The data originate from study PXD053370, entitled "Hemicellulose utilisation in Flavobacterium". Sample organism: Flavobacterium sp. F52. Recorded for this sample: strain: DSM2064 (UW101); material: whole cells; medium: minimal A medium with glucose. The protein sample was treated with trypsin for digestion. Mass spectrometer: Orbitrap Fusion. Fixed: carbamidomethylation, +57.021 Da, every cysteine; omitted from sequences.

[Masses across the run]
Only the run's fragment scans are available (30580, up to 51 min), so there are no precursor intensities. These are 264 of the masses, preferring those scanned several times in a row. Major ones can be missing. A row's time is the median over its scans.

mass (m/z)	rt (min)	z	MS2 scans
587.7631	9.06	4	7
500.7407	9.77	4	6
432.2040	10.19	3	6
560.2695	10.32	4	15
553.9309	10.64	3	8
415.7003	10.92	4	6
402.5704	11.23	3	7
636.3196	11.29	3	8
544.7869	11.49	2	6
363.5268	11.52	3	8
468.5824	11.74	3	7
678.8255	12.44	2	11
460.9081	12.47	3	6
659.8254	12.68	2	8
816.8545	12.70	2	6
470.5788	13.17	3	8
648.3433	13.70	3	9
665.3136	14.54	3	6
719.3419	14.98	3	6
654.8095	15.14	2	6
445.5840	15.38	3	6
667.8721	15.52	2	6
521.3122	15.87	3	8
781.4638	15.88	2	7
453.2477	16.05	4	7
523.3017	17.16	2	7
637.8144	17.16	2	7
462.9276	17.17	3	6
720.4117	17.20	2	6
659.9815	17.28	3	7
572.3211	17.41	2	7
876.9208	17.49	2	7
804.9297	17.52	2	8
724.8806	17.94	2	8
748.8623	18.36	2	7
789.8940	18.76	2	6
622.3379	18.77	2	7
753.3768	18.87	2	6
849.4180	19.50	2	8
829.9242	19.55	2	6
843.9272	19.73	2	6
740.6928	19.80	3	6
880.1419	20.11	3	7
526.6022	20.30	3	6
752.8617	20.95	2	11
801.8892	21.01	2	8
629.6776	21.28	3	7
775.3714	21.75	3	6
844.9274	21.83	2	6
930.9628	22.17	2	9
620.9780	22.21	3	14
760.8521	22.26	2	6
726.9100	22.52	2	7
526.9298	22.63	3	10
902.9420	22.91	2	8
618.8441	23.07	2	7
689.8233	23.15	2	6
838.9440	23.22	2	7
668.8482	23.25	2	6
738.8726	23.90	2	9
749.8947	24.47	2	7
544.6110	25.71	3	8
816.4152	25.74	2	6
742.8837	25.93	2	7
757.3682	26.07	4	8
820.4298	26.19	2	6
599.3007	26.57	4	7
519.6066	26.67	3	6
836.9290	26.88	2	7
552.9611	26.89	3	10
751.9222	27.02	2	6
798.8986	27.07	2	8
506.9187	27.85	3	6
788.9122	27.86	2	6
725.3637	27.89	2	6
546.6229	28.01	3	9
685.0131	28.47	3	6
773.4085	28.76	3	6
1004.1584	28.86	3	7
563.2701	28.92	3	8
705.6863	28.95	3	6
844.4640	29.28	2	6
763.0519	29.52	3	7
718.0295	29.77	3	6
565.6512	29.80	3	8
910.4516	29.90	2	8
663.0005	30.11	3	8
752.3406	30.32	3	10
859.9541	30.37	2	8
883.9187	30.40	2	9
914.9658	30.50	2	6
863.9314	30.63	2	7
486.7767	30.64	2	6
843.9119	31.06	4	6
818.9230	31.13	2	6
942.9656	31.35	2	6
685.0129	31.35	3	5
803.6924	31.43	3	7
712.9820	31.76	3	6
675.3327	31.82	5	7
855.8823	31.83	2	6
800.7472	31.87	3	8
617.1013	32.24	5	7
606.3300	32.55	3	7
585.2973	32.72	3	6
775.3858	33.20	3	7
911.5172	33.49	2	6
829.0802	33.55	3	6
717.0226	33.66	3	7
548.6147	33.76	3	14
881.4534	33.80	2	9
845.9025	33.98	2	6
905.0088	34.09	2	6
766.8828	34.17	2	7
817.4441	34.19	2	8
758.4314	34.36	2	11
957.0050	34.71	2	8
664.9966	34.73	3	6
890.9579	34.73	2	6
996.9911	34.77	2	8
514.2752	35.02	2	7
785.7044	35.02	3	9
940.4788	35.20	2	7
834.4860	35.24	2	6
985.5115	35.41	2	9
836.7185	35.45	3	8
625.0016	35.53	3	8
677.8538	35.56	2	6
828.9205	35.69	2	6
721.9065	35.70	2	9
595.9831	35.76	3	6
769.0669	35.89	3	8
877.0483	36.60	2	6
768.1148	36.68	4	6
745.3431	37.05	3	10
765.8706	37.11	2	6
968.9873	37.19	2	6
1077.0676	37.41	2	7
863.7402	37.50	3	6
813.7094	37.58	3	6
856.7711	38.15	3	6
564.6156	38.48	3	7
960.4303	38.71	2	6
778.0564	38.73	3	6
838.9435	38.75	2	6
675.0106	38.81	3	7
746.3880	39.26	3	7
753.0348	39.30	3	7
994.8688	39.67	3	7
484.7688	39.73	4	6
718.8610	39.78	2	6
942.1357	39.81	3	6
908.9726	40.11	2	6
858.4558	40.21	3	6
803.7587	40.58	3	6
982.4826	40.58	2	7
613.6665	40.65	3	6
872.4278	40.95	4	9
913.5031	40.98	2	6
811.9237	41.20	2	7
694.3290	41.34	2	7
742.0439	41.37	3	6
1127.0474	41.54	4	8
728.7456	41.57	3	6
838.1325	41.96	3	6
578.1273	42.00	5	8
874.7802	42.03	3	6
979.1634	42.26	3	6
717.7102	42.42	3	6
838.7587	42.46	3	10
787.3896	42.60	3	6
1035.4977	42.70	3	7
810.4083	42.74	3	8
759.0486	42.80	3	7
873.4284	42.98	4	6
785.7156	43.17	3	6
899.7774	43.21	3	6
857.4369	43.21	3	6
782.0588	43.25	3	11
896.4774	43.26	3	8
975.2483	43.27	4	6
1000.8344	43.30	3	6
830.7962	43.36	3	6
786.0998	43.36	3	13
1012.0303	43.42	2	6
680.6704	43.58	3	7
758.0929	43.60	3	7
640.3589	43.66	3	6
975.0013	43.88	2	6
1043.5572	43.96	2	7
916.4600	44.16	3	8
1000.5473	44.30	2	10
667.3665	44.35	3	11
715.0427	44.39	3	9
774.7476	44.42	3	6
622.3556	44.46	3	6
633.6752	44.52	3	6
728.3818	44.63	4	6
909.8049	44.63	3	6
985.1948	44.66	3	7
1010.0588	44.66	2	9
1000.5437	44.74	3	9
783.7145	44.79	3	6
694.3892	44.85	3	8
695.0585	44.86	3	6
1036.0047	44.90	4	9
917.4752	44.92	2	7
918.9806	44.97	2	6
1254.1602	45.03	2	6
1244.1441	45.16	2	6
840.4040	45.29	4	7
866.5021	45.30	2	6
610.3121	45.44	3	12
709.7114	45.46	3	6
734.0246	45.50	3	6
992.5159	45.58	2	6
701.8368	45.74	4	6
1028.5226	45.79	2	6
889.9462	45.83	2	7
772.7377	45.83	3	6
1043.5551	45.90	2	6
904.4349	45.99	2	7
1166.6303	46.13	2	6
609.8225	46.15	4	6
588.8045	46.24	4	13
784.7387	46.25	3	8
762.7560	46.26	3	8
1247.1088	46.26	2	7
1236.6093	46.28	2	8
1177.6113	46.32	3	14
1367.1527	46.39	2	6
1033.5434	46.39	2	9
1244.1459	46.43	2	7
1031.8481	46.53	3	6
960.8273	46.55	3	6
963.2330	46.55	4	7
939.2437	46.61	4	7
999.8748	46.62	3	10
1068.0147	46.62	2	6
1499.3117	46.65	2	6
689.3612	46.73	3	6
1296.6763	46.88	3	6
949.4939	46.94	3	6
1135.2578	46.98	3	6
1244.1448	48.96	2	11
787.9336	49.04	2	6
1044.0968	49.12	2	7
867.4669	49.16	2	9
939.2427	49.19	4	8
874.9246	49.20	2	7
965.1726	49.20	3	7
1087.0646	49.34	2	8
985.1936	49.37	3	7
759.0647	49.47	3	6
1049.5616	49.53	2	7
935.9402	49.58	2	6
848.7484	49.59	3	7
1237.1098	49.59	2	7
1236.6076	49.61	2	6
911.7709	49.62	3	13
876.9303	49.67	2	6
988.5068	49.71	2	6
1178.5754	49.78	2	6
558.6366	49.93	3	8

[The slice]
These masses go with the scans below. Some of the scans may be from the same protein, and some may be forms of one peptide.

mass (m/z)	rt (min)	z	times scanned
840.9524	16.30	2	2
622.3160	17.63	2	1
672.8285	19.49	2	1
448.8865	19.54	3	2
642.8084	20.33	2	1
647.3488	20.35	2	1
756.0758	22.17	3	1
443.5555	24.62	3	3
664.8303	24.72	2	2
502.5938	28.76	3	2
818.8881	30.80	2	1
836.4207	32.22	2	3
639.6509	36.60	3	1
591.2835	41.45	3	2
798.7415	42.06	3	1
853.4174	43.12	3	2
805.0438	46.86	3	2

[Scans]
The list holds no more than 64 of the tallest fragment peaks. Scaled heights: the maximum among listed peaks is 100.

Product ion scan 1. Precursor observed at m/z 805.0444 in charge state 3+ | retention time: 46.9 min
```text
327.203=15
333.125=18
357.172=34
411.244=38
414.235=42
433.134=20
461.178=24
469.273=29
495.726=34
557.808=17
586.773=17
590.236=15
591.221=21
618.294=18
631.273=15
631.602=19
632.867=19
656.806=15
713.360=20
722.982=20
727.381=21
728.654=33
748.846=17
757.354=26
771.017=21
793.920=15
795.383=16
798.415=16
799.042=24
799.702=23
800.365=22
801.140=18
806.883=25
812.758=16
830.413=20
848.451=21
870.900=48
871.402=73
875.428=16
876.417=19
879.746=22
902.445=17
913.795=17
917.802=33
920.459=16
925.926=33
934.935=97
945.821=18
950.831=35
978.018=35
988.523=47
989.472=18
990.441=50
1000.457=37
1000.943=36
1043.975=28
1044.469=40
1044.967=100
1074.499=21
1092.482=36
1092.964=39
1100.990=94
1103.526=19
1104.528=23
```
Interpretation: LVNSMQEVFDFIDYWDVHR - almost certain
Fragment annotation:
mz,ion
934.935,y14^2
1100.990,y17^2
871.402,y13^2+i
990.441,y7
870.900,y13^2
414.235,b4
1044.469,y16^2+i
411.244,y3
1000.457,y15^2
1092.482,y17-NH3^2
495.726,y7^2
925.926,y14-H2O^2
1043.975,y16^2
799.042,prec-H2O^3
461.178,NSMQ internal
1104.528,y8+i
1103.526,y8
333.125,NSM internal
875.428,y6
327.203,b3

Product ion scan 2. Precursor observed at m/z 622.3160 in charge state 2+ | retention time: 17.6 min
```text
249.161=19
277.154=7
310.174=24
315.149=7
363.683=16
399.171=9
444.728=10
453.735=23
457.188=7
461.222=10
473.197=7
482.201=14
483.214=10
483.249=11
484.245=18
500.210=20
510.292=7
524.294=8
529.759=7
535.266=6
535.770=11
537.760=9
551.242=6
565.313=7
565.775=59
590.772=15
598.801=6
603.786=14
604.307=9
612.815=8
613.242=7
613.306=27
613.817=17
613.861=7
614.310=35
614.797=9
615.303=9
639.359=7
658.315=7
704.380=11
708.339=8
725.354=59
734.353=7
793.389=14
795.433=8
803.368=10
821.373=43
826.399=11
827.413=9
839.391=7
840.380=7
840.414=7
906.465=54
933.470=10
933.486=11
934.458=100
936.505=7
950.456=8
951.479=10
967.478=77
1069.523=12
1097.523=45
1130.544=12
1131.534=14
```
Interpretation: LYGDRESLYK - almost certain
Fragment annotation:
mz,ion
934.458,b8
967.478,y8
565.775,y9^2
906.465,a8
1097.523,b9
821.373,b7
613.306,prec-H2O^2
310.174,y2
249.161,a2
484.245,y8^2
1069.523,a9
1130.544,y9
803.368,b7-H2O
950.456,y8-NH3
795.433,y6
734.353,b6
277.154,b2
510.292,y4

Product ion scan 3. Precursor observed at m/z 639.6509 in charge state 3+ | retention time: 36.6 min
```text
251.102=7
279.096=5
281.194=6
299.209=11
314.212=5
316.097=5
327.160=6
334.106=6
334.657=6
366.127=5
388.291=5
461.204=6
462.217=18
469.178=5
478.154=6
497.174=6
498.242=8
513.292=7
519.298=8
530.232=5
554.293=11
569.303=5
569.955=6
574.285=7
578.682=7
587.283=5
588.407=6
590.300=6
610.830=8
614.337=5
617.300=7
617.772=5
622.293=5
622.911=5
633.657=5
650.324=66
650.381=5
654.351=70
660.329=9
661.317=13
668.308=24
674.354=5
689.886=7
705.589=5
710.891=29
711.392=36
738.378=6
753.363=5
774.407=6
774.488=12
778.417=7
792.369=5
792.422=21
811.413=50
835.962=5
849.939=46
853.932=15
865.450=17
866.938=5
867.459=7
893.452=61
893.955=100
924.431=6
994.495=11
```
Interpretation: MSDYISLLESKPTNYR - almost certain
Fragment annotation:
mz,ion
893.955,y15^2+i
654.351,y11^2
650.324,y5
893.452,y15^2
849.939,y14^2
711.392,y12^2+i
710.891,y12^2
792.422,y13^2
865.450,y7
554.293,y9^2
994.495,y8
610.830,y10^2
778.417,y6
251.102,DY-CO internal
334.106,b3
497.174,b4
279.096,DY internal
316.097,b3-H2O
633.657,prec-H2O^3
792.369,b7-H2O
366.127,SDY internal

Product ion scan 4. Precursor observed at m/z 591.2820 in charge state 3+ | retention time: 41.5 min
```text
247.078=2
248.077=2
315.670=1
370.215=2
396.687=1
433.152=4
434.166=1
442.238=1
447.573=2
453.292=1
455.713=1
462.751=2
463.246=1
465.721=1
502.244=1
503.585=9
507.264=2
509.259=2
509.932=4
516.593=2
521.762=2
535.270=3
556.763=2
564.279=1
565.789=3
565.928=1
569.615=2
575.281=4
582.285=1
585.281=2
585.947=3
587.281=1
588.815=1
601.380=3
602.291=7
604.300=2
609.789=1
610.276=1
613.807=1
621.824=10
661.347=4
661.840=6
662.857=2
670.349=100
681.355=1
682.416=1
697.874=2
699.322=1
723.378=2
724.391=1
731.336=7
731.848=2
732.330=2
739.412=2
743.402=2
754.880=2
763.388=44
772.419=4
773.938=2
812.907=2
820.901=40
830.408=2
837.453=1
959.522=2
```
Interpretation: MDWPLRELETYYR - highly likely
Fragment annotation:
mz,ion
670.349,y10^2
763.388,y11^2
820.901,y12^2
621.824,y9^2
602.291,y4
731.336,y5
661.840,y10-NH3^2
661.347,y10-H2O^2
433.152,b3
556.763,y8-NH3^2
585.281,prec-H2O^3
509.259,y11^3
754.880,y11-NH3^2
455.713,b7-H2O^2

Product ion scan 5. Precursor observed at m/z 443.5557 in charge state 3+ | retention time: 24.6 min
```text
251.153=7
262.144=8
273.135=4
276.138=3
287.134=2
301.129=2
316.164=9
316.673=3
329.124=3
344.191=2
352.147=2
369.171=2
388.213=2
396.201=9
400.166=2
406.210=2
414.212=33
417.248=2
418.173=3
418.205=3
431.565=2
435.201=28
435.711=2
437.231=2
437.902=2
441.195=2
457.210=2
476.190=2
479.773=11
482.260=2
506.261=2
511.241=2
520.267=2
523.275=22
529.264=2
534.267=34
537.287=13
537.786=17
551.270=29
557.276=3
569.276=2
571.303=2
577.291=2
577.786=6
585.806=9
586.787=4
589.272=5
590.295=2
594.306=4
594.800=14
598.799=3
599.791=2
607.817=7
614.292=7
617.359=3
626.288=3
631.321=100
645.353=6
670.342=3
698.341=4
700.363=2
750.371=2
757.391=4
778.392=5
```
Interpretation: HLYHFPVMER - almost certain
Fragment annotation:
mz,ion
631.321,y5
534.267,y4
414.212,b3
551.270,b4
435.201,y3
523.275,a4
396.201,b3-H2O
316.164,y5^2
251.153,b2
614.292,y5-NH3
778.392,y6
273.135,YH-CO internal
698.341,b5
670.342,a5
418.173,y3-NH3
276.138,b4^2
301.129,YH internal
457.210,PVME internal
287.134,y2-NH3

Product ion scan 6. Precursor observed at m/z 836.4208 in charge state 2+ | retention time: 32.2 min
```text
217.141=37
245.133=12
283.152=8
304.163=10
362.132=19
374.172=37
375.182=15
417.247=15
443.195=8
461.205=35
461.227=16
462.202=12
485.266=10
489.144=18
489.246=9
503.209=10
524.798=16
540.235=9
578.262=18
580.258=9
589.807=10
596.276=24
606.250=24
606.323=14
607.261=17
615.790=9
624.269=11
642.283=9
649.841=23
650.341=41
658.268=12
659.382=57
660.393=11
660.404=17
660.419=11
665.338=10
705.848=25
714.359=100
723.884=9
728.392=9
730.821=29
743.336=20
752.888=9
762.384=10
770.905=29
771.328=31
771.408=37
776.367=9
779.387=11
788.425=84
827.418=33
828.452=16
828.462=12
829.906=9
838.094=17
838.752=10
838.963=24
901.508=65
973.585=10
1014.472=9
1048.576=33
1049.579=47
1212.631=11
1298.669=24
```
Interpretation: MIESYFIENKIER - almost certain
Fragment annotation:
mz,ion
714.359,y11^2
788.425,y6
901.508,y7
659.382,y5
771.408,y12^2+i
374.172,b3
461.205,b4
827.418,prec-H2O^2
1048.576,y8
771.328,b6
770.905,y12^2
705.848,y11-NH3^2
596.276,a5
1298.669,y10
649.841,y10^2
524.798,y8^2
417.247,y3
606.323,y9^2
245.133,b2
624.269,b5
304.163,y2
762.384,y12-NH3^2
443.195,b4-H2O

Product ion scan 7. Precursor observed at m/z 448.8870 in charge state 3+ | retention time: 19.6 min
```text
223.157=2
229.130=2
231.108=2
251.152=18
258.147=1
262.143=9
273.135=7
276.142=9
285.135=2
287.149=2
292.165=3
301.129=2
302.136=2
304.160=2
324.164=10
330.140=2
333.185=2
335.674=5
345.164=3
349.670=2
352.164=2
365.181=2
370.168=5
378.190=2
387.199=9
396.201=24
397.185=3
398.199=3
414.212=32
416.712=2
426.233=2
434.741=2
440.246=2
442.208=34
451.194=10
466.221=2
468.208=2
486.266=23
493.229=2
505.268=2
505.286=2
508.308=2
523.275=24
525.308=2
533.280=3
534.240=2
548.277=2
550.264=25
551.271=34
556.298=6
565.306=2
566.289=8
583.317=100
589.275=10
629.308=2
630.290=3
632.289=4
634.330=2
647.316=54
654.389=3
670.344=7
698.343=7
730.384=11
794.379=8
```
Against scan 5, the neutral mass is about 15.99 Da heavier. The peaks in common include scan 5's b2, b3, b4, b4^2 and b5. Shifted by that mass, divided by the ion's charge: that scan's y3 to 451.194, y4 to 550.264, y5 to 647.316, y5^2 to 324.164, y6 to 794.379.
Interpretation: HLYHFPVM[Oxidation]ER - almost certain
Fragment annotation:
mz,ion
583.317,y5-CH4SO
647.316,y5
551.271,b4
414.212,b3
550.264,y4
523.275,a4
396.201,b3-H2O
486.266,y4-CH4SO
251.152,b2
730.384,y6-CH4SO
324.164,y5^2
451.194,y3
387.199,y3-CH4SO
276.142,b4^2
794.379,y6
698.343,b5
273.135,YH-CO internal
670.344,a5
292.165,y5-CH4SO^2
398.199,b6^2
630.290,y5-NH3
301.129,YH internal
349.670,b5^2
629.308,y5-H2O
466.221,y7^2
223.157,a2
285.135,HF internal
304.160,y2

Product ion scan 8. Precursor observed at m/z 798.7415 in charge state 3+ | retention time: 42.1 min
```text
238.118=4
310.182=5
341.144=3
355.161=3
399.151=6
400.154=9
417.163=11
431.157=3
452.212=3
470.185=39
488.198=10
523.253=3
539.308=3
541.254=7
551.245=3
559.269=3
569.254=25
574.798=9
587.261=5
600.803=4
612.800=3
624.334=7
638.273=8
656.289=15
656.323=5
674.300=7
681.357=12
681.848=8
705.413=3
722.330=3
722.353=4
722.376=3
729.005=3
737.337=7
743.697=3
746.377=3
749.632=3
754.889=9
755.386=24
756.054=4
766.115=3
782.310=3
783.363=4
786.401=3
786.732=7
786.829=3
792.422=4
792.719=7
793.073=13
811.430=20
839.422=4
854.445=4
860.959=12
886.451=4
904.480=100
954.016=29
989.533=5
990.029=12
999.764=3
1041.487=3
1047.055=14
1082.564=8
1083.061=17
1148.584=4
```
Interpretation: ETADAVSVLFNVPEQLKQDYK - almost certain
Fragment annotation:
mz,ion
904.480,y15^2
470.185,b5-H2O
954.016,y16^2
569.254,b6-H2O
811.430,y13^2
1083.061,y19^2+i
656.289,b7-H2O
1047.055,y18^2
793.073,prec-NH3^3
990.029,y17^2+i
860.959,y14^2
681.357,y5
417.163,b4
488.198,b5
574.798,y9^2
754.889,y12^2
1082.564,y19^2
674.300,b7
624.334,y10^2
399.151,b4-H2O
989.533,y17^2
310.182,y2
587.261,b6
1148.584,y9
886.451,b9
355.161,PEQ internal
559.269,a6
746.377,y12-NH3^2

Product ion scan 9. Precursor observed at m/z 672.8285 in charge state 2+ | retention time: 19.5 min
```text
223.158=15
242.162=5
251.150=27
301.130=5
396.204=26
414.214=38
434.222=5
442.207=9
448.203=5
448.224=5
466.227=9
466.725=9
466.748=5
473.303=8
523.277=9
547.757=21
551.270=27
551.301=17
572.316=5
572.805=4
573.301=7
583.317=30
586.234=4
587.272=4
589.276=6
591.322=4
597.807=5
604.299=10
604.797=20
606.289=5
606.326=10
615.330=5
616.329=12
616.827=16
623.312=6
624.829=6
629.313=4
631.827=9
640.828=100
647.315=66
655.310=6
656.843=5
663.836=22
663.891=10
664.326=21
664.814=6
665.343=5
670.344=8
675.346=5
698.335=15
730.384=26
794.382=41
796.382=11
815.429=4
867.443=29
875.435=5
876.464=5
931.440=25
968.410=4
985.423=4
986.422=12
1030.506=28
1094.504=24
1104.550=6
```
Same neutral mass as scan 7, in a different charge state and at about the same time. Shared peaks include that scan's b2, b3, b4, b5, y5, y6 and y7^2.
Interpretation: HLYHFPVM[Oxidation]ER - almost certain
Fragment annotation:
mz,ion
640.828,prec-CH4SO^2
647.315,y5
794.382,y6
414.214,b3
583.317,y5-CH4SO
867.443,y7-CH4SO
1030.506,y8-CH4SO
251.150,b2
551.270,b4
730.384,y6-CH4SO
396.204,b3-H2O
931.440,y7
1094.504,y8
547.757,y8^2
698.335,b5
223.158,a2
604.299,y9^2
466.725,y7^2+i
523.277,a4
466.227,y7^2
670.344,a5
301.130,YH internal
434.222,y7-CH4SO^2
629.313,y5-H2O

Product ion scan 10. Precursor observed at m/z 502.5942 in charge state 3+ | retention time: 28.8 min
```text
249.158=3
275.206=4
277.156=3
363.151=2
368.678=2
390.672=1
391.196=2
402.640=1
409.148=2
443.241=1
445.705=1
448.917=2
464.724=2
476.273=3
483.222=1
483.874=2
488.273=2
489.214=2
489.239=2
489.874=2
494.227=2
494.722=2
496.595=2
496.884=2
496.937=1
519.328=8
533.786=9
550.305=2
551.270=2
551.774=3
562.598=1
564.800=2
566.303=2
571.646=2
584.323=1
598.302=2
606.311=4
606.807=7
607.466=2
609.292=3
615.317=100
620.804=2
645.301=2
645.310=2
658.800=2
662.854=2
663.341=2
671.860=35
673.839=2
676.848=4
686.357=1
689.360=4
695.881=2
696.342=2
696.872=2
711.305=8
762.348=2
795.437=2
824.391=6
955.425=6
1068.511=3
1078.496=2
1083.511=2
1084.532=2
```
Interpretation: YLYDRFEPFKK - almost certain
Fragment annotation:
mz,ion
615.317,y9^2
671.860,y10^2
533.786,y8^2
519.328,y4
606.807,y9-NH3^2
606.311,y9-H2O^2
275.206,y2
476.273,y7^2
249.158,a2
277.156,b2
795.437,y6
662.854,y10-H2O^2
494.227,b7^2
496.595,prec-H2O^3
663.341,y10-NH3^2

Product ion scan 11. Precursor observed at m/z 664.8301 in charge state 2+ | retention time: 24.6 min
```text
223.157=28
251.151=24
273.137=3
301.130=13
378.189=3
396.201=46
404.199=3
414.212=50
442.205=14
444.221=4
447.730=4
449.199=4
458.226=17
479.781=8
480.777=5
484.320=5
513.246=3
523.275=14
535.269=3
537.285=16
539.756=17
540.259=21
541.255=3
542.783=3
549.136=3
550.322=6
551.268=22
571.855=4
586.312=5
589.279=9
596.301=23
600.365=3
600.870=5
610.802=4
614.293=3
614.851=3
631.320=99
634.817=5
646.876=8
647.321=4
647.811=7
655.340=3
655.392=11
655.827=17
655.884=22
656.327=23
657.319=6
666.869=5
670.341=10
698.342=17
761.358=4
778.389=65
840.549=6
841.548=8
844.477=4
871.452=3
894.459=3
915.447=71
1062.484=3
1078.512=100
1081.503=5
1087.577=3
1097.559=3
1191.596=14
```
The same neutral mass as scan 5, at another charge and at about the same time. Recurring here: scan 5's b2, b3, b4, b5, y5 and y6.
Interpretation: HLYHFPVMER - almost certain
Fragment annotation:
mz,ion
1078.512,y8
631.320,y5
915.447,y7
778.389,y6
414.212,b3
396.201,b3-H2O
223.157,a2
251.151,b2
656.327,prec-NH3^2
596.301,y9^2
551.268,b4
540.259,y8^2+i
698.342,b5
539.756,y8^2
655.827,prec-H2O^2
458.226,y7^2
523.275,a4
1191.596,y9
301.130,YH internal
670.341,a5
761.358,y6-NH3
447.730,b7^2
513.246,b8^2
614.293,y5-NH3
894.459,b7

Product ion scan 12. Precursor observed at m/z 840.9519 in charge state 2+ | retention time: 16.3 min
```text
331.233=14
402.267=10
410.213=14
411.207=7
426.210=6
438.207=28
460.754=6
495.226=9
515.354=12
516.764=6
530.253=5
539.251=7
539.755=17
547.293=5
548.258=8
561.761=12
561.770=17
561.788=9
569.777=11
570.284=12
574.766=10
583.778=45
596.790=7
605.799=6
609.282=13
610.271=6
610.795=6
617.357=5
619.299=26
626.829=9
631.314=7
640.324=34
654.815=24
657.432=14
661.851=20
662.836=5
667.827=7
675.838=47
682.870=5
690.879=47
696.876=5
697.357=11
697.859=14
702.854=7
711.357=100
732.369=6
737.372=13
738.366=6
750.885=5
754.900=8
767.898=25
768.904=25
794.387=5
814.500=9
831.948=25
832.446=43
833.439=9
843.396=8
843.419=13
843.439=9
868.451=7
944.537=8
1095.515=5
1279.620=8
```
Interpretation: SGGVHGNKGTEAAIAAIK - almost certain
Fragment annotation:
mz,ion
711.357,b16^2
675.838,b15^2
690.879,y14^2
583.778,b13^2
832.446,prec-NH3^2
640.324,b14^2
438.207,b5
831.948,prec-H2O^2
767.898,b17^2
539.755,b12-NH3^2
657.432,y7
331.233,y3
410.213,a5
737.372,b8
515.354,y5
402.267,y4
574.766,b13-H2O^2
495.226,b6
944.537,y10
1279.620,b14
548.258,b12^2
702.854,b16-NH3^2
631.314,b14-H2O^2
539.251,b12-H2O^2
1095.515,b12
794.387,b9

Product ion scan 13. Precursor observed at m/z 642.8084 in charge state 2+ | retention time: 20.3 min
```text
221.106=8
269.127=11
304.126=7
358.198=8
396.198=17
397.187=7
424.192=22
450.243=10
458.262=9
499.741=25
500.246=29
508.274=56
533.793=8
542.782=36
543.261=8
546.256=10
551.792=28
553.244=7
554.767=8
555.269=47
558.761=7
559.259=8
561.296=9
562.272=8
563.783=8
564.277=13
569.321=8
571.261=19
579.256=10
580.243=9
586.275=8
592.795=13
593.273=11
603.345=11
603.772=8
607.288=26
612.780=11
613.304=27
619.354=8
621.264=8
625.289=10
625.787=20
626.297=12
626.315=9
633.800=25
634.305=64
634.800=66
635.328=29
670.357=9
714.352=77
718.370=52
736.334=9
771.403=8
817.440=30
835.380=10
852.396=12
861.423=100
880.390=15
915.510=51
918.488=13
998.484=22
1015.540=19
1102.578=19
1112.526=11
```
Interpretation: ASQHFTYFQR - almost certain
Fragment annotation:
mz,ion
861.423,y6
714.352,y5
634.305,prec-NH3^2
555.269,y8-NH3^2
500.246,y7^2+i
613.304,y4
607.288,y9^2
633.800,prec-H2O^2
499.741,y7^2
998.484,y7
424.192,b4
571.261,b5
396.198,a4
269.127,b3-H2O
450.243,y3
835.380,b7
563.783,y8^2
554.767,y8-H2O^2
553.244,b5-H2O

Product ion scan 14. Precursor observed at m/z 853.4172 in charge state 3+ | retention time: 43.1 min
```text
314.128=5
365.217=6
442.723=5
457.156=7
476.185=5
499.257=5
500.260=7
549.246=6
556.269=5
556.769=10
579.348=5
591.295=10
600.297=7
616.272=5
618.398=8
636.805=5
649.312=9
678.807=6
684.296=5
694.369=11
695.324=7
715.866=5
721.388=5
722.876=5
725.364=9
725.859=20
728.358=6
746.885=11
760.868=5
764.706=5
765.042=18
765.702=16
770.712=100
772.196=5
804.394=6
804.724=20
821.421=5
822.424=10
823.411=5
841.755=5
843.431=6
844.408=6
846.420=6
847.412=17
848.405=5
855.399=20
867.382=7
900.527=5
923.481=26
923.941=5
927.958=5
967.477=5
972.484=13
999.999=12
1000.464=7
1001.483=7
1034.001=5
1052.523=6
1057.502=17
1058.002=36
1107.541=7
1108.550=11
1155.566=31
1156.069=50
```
Interpretation: FTPVDGAEKIWDFETQDLTFAK - highly likely
Fragment annotation:
mz,ion
770.712,y20^3
1156.069,y20^2+i
1058.002,y18^2+i
1155.566,y20^2
923.481,y8
847.412,prec-H2O^3
1057.502,y18^2
999.999,y17^2
694.369,y6
822.424,y7
591.295,y10-H2O^2
600.297,y10^2
804.394,y21^3
1052.523,y9
365.217,y3
579.348,y5
923.941,b16-H2O^2

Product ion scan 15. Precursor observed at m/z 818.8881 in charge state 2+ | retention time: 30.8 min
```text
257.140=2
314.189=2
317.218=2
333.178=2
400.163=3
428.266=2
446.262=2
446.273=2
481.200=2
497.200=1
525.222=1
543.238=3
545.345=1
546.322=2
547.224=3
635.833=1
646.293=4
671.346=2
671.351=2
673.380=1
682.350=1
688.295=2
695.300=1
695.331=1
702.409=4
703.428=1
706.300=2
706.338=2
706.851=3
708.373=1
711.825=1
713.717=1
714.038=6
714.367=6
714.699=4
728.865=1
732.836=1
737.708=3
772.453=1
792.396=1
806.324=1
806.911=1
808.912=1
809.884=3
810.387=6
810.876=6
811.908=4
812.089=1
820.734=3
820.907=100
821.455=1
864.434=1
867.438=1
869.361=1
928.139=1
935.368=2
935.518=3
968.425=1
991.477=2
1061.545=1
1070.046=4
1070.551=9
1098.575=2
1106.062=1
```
Interpretation: HFDFVCEGVTQGIK - highly likely
Fragment annotation:
mz,ion
810.387,prec-H2O^2+i
646.293,b5
702.409,y7
400.163,b3
809.884,prec-H2O^2
547.224,b4
991.477,y9
257.140,a2
546.322,y5
935.368,b7
317.218,y3
806.324,b6

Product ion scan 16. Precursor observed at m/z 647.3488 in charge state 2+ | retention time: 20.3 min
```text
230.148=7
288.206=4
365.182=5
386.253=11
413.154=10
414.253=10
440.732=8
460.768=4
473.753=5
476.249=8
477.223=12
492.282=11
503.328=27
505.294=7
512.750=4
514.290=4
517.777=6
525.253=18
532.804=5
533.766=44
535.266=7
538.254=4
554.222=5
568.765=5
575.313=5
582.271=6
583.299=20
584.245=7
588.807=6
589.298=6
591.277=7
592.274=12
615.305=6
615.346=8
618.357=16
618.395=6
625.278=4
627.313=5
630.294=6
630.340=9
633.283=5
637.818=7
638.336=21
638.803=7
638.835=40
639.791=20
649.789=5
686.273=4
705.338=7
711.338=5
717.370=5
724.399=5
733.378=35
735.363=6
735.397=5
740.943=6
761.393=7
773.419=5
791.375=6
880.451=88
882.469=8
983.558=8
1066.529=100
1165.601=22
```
Interpretation: KVWFDDTVKR - almost certain
Fragment annotation:
mz,ion
1066.529,y8
880.451,y7
533.766,y8^2
638.835,prec-NH3^2
733.378,y6
503.328,y4
1165.601,y9
638.336,prec-H2O^2
583.299,y9^2
525.253,y8-NH3^2
618.357,y5
386.253,a3
414.253,b3
440.732,y7^2
791.375,b6

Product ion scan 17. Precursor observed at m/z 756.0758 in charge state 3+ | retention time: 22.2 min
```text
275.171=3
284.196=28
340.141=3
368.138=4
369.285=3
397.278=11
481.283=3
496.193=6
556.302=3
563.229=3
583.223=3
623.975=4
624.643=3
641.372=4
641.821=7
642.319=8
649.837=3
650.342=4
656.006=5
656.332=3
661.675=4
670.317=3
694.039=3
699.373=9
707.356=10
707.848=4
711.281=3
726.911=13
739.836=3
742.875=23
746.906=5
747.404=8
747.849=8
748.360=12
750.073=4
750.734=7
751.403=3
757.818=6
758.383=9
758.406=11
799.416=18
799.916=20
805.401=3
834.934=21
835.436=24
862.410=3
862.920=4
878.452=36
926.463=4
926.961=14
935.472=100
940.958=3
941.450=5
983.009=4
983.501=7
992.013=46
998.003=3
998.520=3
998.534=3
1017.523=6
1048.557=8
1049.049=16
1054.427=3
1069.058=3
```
Interpretation: GLLINSAIADTQANKHSEGAKK - highly likely
Fragment annotation:
mz,ion
935.472,y18^2
992.013,y19^2
878.452,y17^2
284.196,b3
835.436,y16^2+i
742.875,y14^2
834.934,y16^2
799.916,y15^2+i
799.416,y15^2
1049.049,y20^2+i
926.961,y18-NH3^2
397.278,b4
707.356,y13^2
699.373,y20^3
1048.557,y20^2
747.404,b15-NH3^2
983.501,y19-NH3^2
746.906,b15-H2O^2
661.675,y19^3
926.463,y18-H2O^2
983.009,y19-H2O^2
750.073,prec-H2O^3
650.342,y12^2+i
649.837,y12^2
998.534,y9
369.285,a4

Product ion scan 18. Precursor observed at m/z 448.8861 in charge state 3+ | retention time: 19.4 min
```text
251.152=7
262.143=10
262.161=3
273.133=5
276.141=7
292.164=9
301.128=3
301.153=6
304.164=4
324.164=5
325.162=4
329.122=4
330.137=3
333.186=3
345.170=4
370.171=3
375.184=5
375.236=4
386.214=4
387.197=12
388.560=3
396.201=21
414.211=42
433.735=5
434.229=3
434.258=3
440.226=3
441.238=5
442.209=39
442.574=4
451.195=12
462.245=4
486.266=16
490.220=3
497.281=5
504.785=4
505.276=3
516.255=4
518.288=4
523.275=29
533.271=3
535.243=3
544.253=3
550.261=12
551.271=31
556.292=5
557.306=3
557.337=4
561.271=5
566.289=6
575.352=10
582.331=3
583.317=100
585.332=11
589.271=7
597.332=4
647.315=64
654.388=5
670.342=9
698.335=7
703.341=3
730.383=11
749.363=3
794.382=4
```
Same precursor as scan 7 and at about the same time. Shared peaks include that scan's b4^2, b5, y2, y3, y4, y5, y5^2 and y6.
Interpretation: HLYHFPVM[Oxidation]ER - almost certain
Fragment annotation:
mz,ion
583.317,y5-CH4SO
647.315,y5
414.211,b3
551.271,b4
523.275,a4
396.201,b3-H2O
486.266,y4-CH4SO
387.197,y3-CH4SO
550.261,y4
451.195,y3
730.383,y6-CH4SO
670.342,a5
292.164,y5-CH4SO^2
251.152,b2
276.141,b4^2
698.335,b5
324.164,y5^2
386.214,a3
794.382,y6
304.164,y2
533.271,b4-H2O

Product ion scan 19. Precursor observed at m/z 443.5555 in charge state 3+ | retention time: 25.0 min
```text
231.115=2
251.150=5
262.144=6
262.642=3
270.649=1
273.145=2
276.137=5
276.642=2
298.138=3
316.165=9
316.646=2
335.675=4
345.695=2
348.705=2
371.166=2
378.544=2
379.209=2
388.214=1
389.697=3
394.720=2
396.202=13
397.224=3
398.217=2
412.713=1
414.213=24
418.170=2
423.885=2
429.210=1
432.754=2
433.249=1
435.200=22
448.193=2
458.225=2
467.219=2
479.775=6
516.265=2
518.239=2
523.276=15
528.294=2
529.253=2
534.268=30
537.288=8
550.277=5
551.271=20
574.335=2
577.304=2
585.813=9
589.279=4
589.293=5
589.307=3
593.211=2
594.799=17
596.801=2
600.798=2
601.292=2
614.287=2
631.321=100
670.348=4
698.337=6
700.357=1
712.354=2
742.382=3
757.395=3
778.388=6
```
Same precursor as scan 5 and at about the same time. Recurring here: that scan's b4, b4^2, b5, y3, y4, y5, y5^2 and y6.
Interpretation: HLYHFPVMER - almost certain
Fragment annotation:
mz,ion
631.321,y5
534.268,y4
414.213,b3
435.200,y3
551.271,b4
523.276,a4
396.202,b3-H2O
316.165,y5^2
778.388,y6
698.337,b5
251.150,b2
276.137,b4^2
389.697,y6^2
458.225,y7^2
418.170,y3-NH3
448.193,YHF internal
614.287,y5-NH3
231.115,VM internal

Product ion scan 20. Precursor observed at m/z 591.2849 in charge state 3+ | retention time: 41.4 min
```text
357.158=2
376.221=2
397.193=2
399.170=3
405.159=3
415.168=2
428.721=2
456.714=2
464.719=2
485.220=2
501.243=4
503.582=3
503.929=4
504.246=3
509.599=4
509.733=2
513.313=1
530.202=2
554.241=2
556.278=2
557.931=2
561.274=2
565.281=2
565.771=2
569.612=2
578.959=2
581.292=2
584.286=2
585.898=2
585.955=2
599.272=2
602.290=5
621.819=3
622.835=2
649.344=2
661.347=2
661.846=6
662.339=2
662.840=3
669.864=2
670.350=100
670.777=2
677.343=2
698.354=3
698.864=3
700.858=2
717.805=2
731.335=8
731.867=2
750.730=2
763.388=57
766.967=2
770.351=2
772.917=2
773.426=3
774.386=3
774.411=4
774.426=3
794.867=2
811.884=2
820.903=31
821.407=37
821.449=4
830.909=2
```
Same precursor as scan 4 and at about the same time. Recurring here: scan 4's y4, y5, y9^2, y10^2, y11^2 and y12^2.
Interpretation: MDWPLRELETYYR - almost certain
Fragment annotation:
mz,ion
670.350,y10^2
763.388,y11^2
821.407,y12^2+i
820.903,y12^2
731.335,y5
602.290,y4
501.243,y3
405.159,a3
621.819,y9^2
565.281,y8^2
584.286,y4-H2O
661.347,y10-H2O^2
556.278,y8-H2O^2
530.202,b4
464.719,b7^2

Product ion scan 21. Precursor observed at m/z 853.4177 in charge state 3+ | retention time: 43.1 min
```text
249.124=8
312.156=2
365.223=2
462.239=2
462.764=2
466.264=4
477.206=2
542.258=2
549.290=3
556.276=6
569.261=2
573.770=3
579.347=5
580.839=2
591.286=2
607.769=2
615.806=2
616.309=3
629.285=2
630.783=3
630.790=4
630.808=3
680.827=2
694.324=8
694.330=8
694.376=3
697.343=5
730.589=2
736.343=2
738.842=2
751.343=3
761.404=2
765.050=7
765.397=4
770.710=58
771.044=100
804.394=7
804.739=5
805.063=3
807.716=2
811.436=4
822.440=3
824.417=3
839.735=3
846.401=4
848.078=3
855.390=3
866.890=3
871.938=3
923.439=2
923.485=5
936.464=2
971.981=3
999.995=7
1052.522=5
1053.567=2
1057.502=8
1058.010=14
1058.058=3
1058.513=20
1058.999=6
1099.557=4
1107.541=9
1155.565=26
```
The same precursor as scan 14 and at about the same time. Recurring here: scan 14's y7, y8, y9, y17^2, y18^2, y20^2, y20^3 and y21^3.
Interpretation: FTPVDGAEKIWDFETQDLTFAK - highly likely
Fragment annotation:
mz,ion
771.044,y20^3+i
770.710,y20^3
1155.565,y20^2
1058.513,y18^2+2i
1058.010,y18^2+i
249.124,b2
1057.502,y18^2
804.394,y21^3
999.995,y17^2
579.347,y5
1052.522,y9
923.485,y8
466.264,y4
822.440,y7
694.376,y6
462.239,y8^2
365.223,y3
591.286,y10-H2O^2
542.258,b5-H2O

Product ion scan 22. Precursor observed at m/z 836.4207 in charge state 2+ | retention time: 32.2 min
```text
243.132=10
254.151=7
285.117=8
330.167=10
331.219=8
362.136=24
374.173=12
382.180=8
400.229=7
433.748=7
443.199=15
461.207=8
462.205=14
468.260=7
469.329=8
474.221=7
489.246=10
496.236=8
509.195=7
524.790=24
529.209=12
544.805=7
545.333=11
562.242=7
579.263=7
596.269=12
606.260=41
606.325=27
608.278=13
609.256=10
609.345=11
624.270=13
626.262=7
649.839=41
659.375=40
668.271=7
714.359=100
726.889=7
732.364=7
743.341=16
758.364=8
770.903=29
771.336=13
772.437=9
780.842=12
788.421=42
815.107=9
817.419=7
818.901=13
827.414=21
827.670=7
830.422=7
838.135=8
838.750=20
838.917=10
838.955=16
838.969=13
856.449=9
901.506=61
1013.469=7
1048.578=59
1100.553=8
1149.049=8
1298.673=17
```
Same precursor as scan 6 and at about the same time. The peaks in common include scan 6's y7, y8, y8^2, y9^2, y10, y10^2, y11^2 and y12^2.
Interpretation: MIESYFIENKIER - almost certain
Fragment annotation:
mz,ion
714.359,y11^2
901.506,y7
1048.578,y8
788.421,y6
649.839,y10^2
606.260,b5-H2O
659.375,y5
770.903,y12^2
606.325,y9^2
524.790,y8^2
827.414,prec-H2O^2
1298.673,y10
743.341,a6
443.199,b4-H2O
624.270,b5
771.336,b6
374.173,b3
596.269,a5
545.333,y4
330.167,IES internal
243.132,IE internal
461.207,b4
1013.469,b8

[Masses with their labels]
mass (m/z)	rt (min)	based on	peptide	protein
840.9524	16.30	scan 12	SGGVHGNKGTEAAIAAIK	ribH
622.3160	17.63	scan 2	LYGDRESLYK	Topoisomerase-4 subunit A (A0ABY0LI41)
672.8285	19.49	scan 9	HLYHFPVM[Oxidation]ER	-
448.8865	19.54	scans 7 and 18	HLYHFPVM[Oxidation]ER	-
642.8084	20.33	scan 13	ASQHFTYFQR	Putative outermembrane protein (A0A444VSC7)
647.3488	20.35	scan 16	KVWFDDTVKR	Topoisomerase-4 subunit A (A0ABY0LI41)
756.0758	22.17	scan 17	GLLINSAIADTQANKHSEGAKK	-
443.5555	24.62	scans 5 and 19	HLYHFPVMER	-
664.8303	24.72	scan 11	HLYHFPVMER	-
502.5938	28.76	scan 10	YLYDRFEPFKK	Topoisomerase-4 subunit A (A0ABY0LI41)
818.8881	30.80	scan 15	HFDFVCEGVTQGIK	ribH
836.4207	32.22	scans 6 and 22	MIESYFIENKIER	-
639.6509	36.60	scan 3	MSDYISLLESKPTNYR	-
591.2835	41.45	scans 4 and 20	MDWPLRELETYYR	-
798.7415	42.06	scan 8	ETADAVSVLFNVPEQLKQDYK	-
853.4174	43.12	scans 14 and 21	FTPVDGAEKIWDFETQDLTFAK	-
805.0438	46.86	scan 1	LVNSMQEVFDFIDYWDVHR	-

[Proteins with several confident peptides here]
- Scans 2, 10 and 16: 3 peptides of Topoisomerase-4 subunit A (SAMN02927916_1449, A0ABY0LI41, Flavobacterium anhuiense). These scans cover residues 417-437 and 707-716 of its 904 residues.
- Scans 12 and 15: 2 peptides of 6,7-dimethyl-8-ribityllumazine synthase (ribH, A0AAC9GJR7, Flavobacterium anhuiense). These scans cover residues 97-110 and 137-154 of its 190 residues.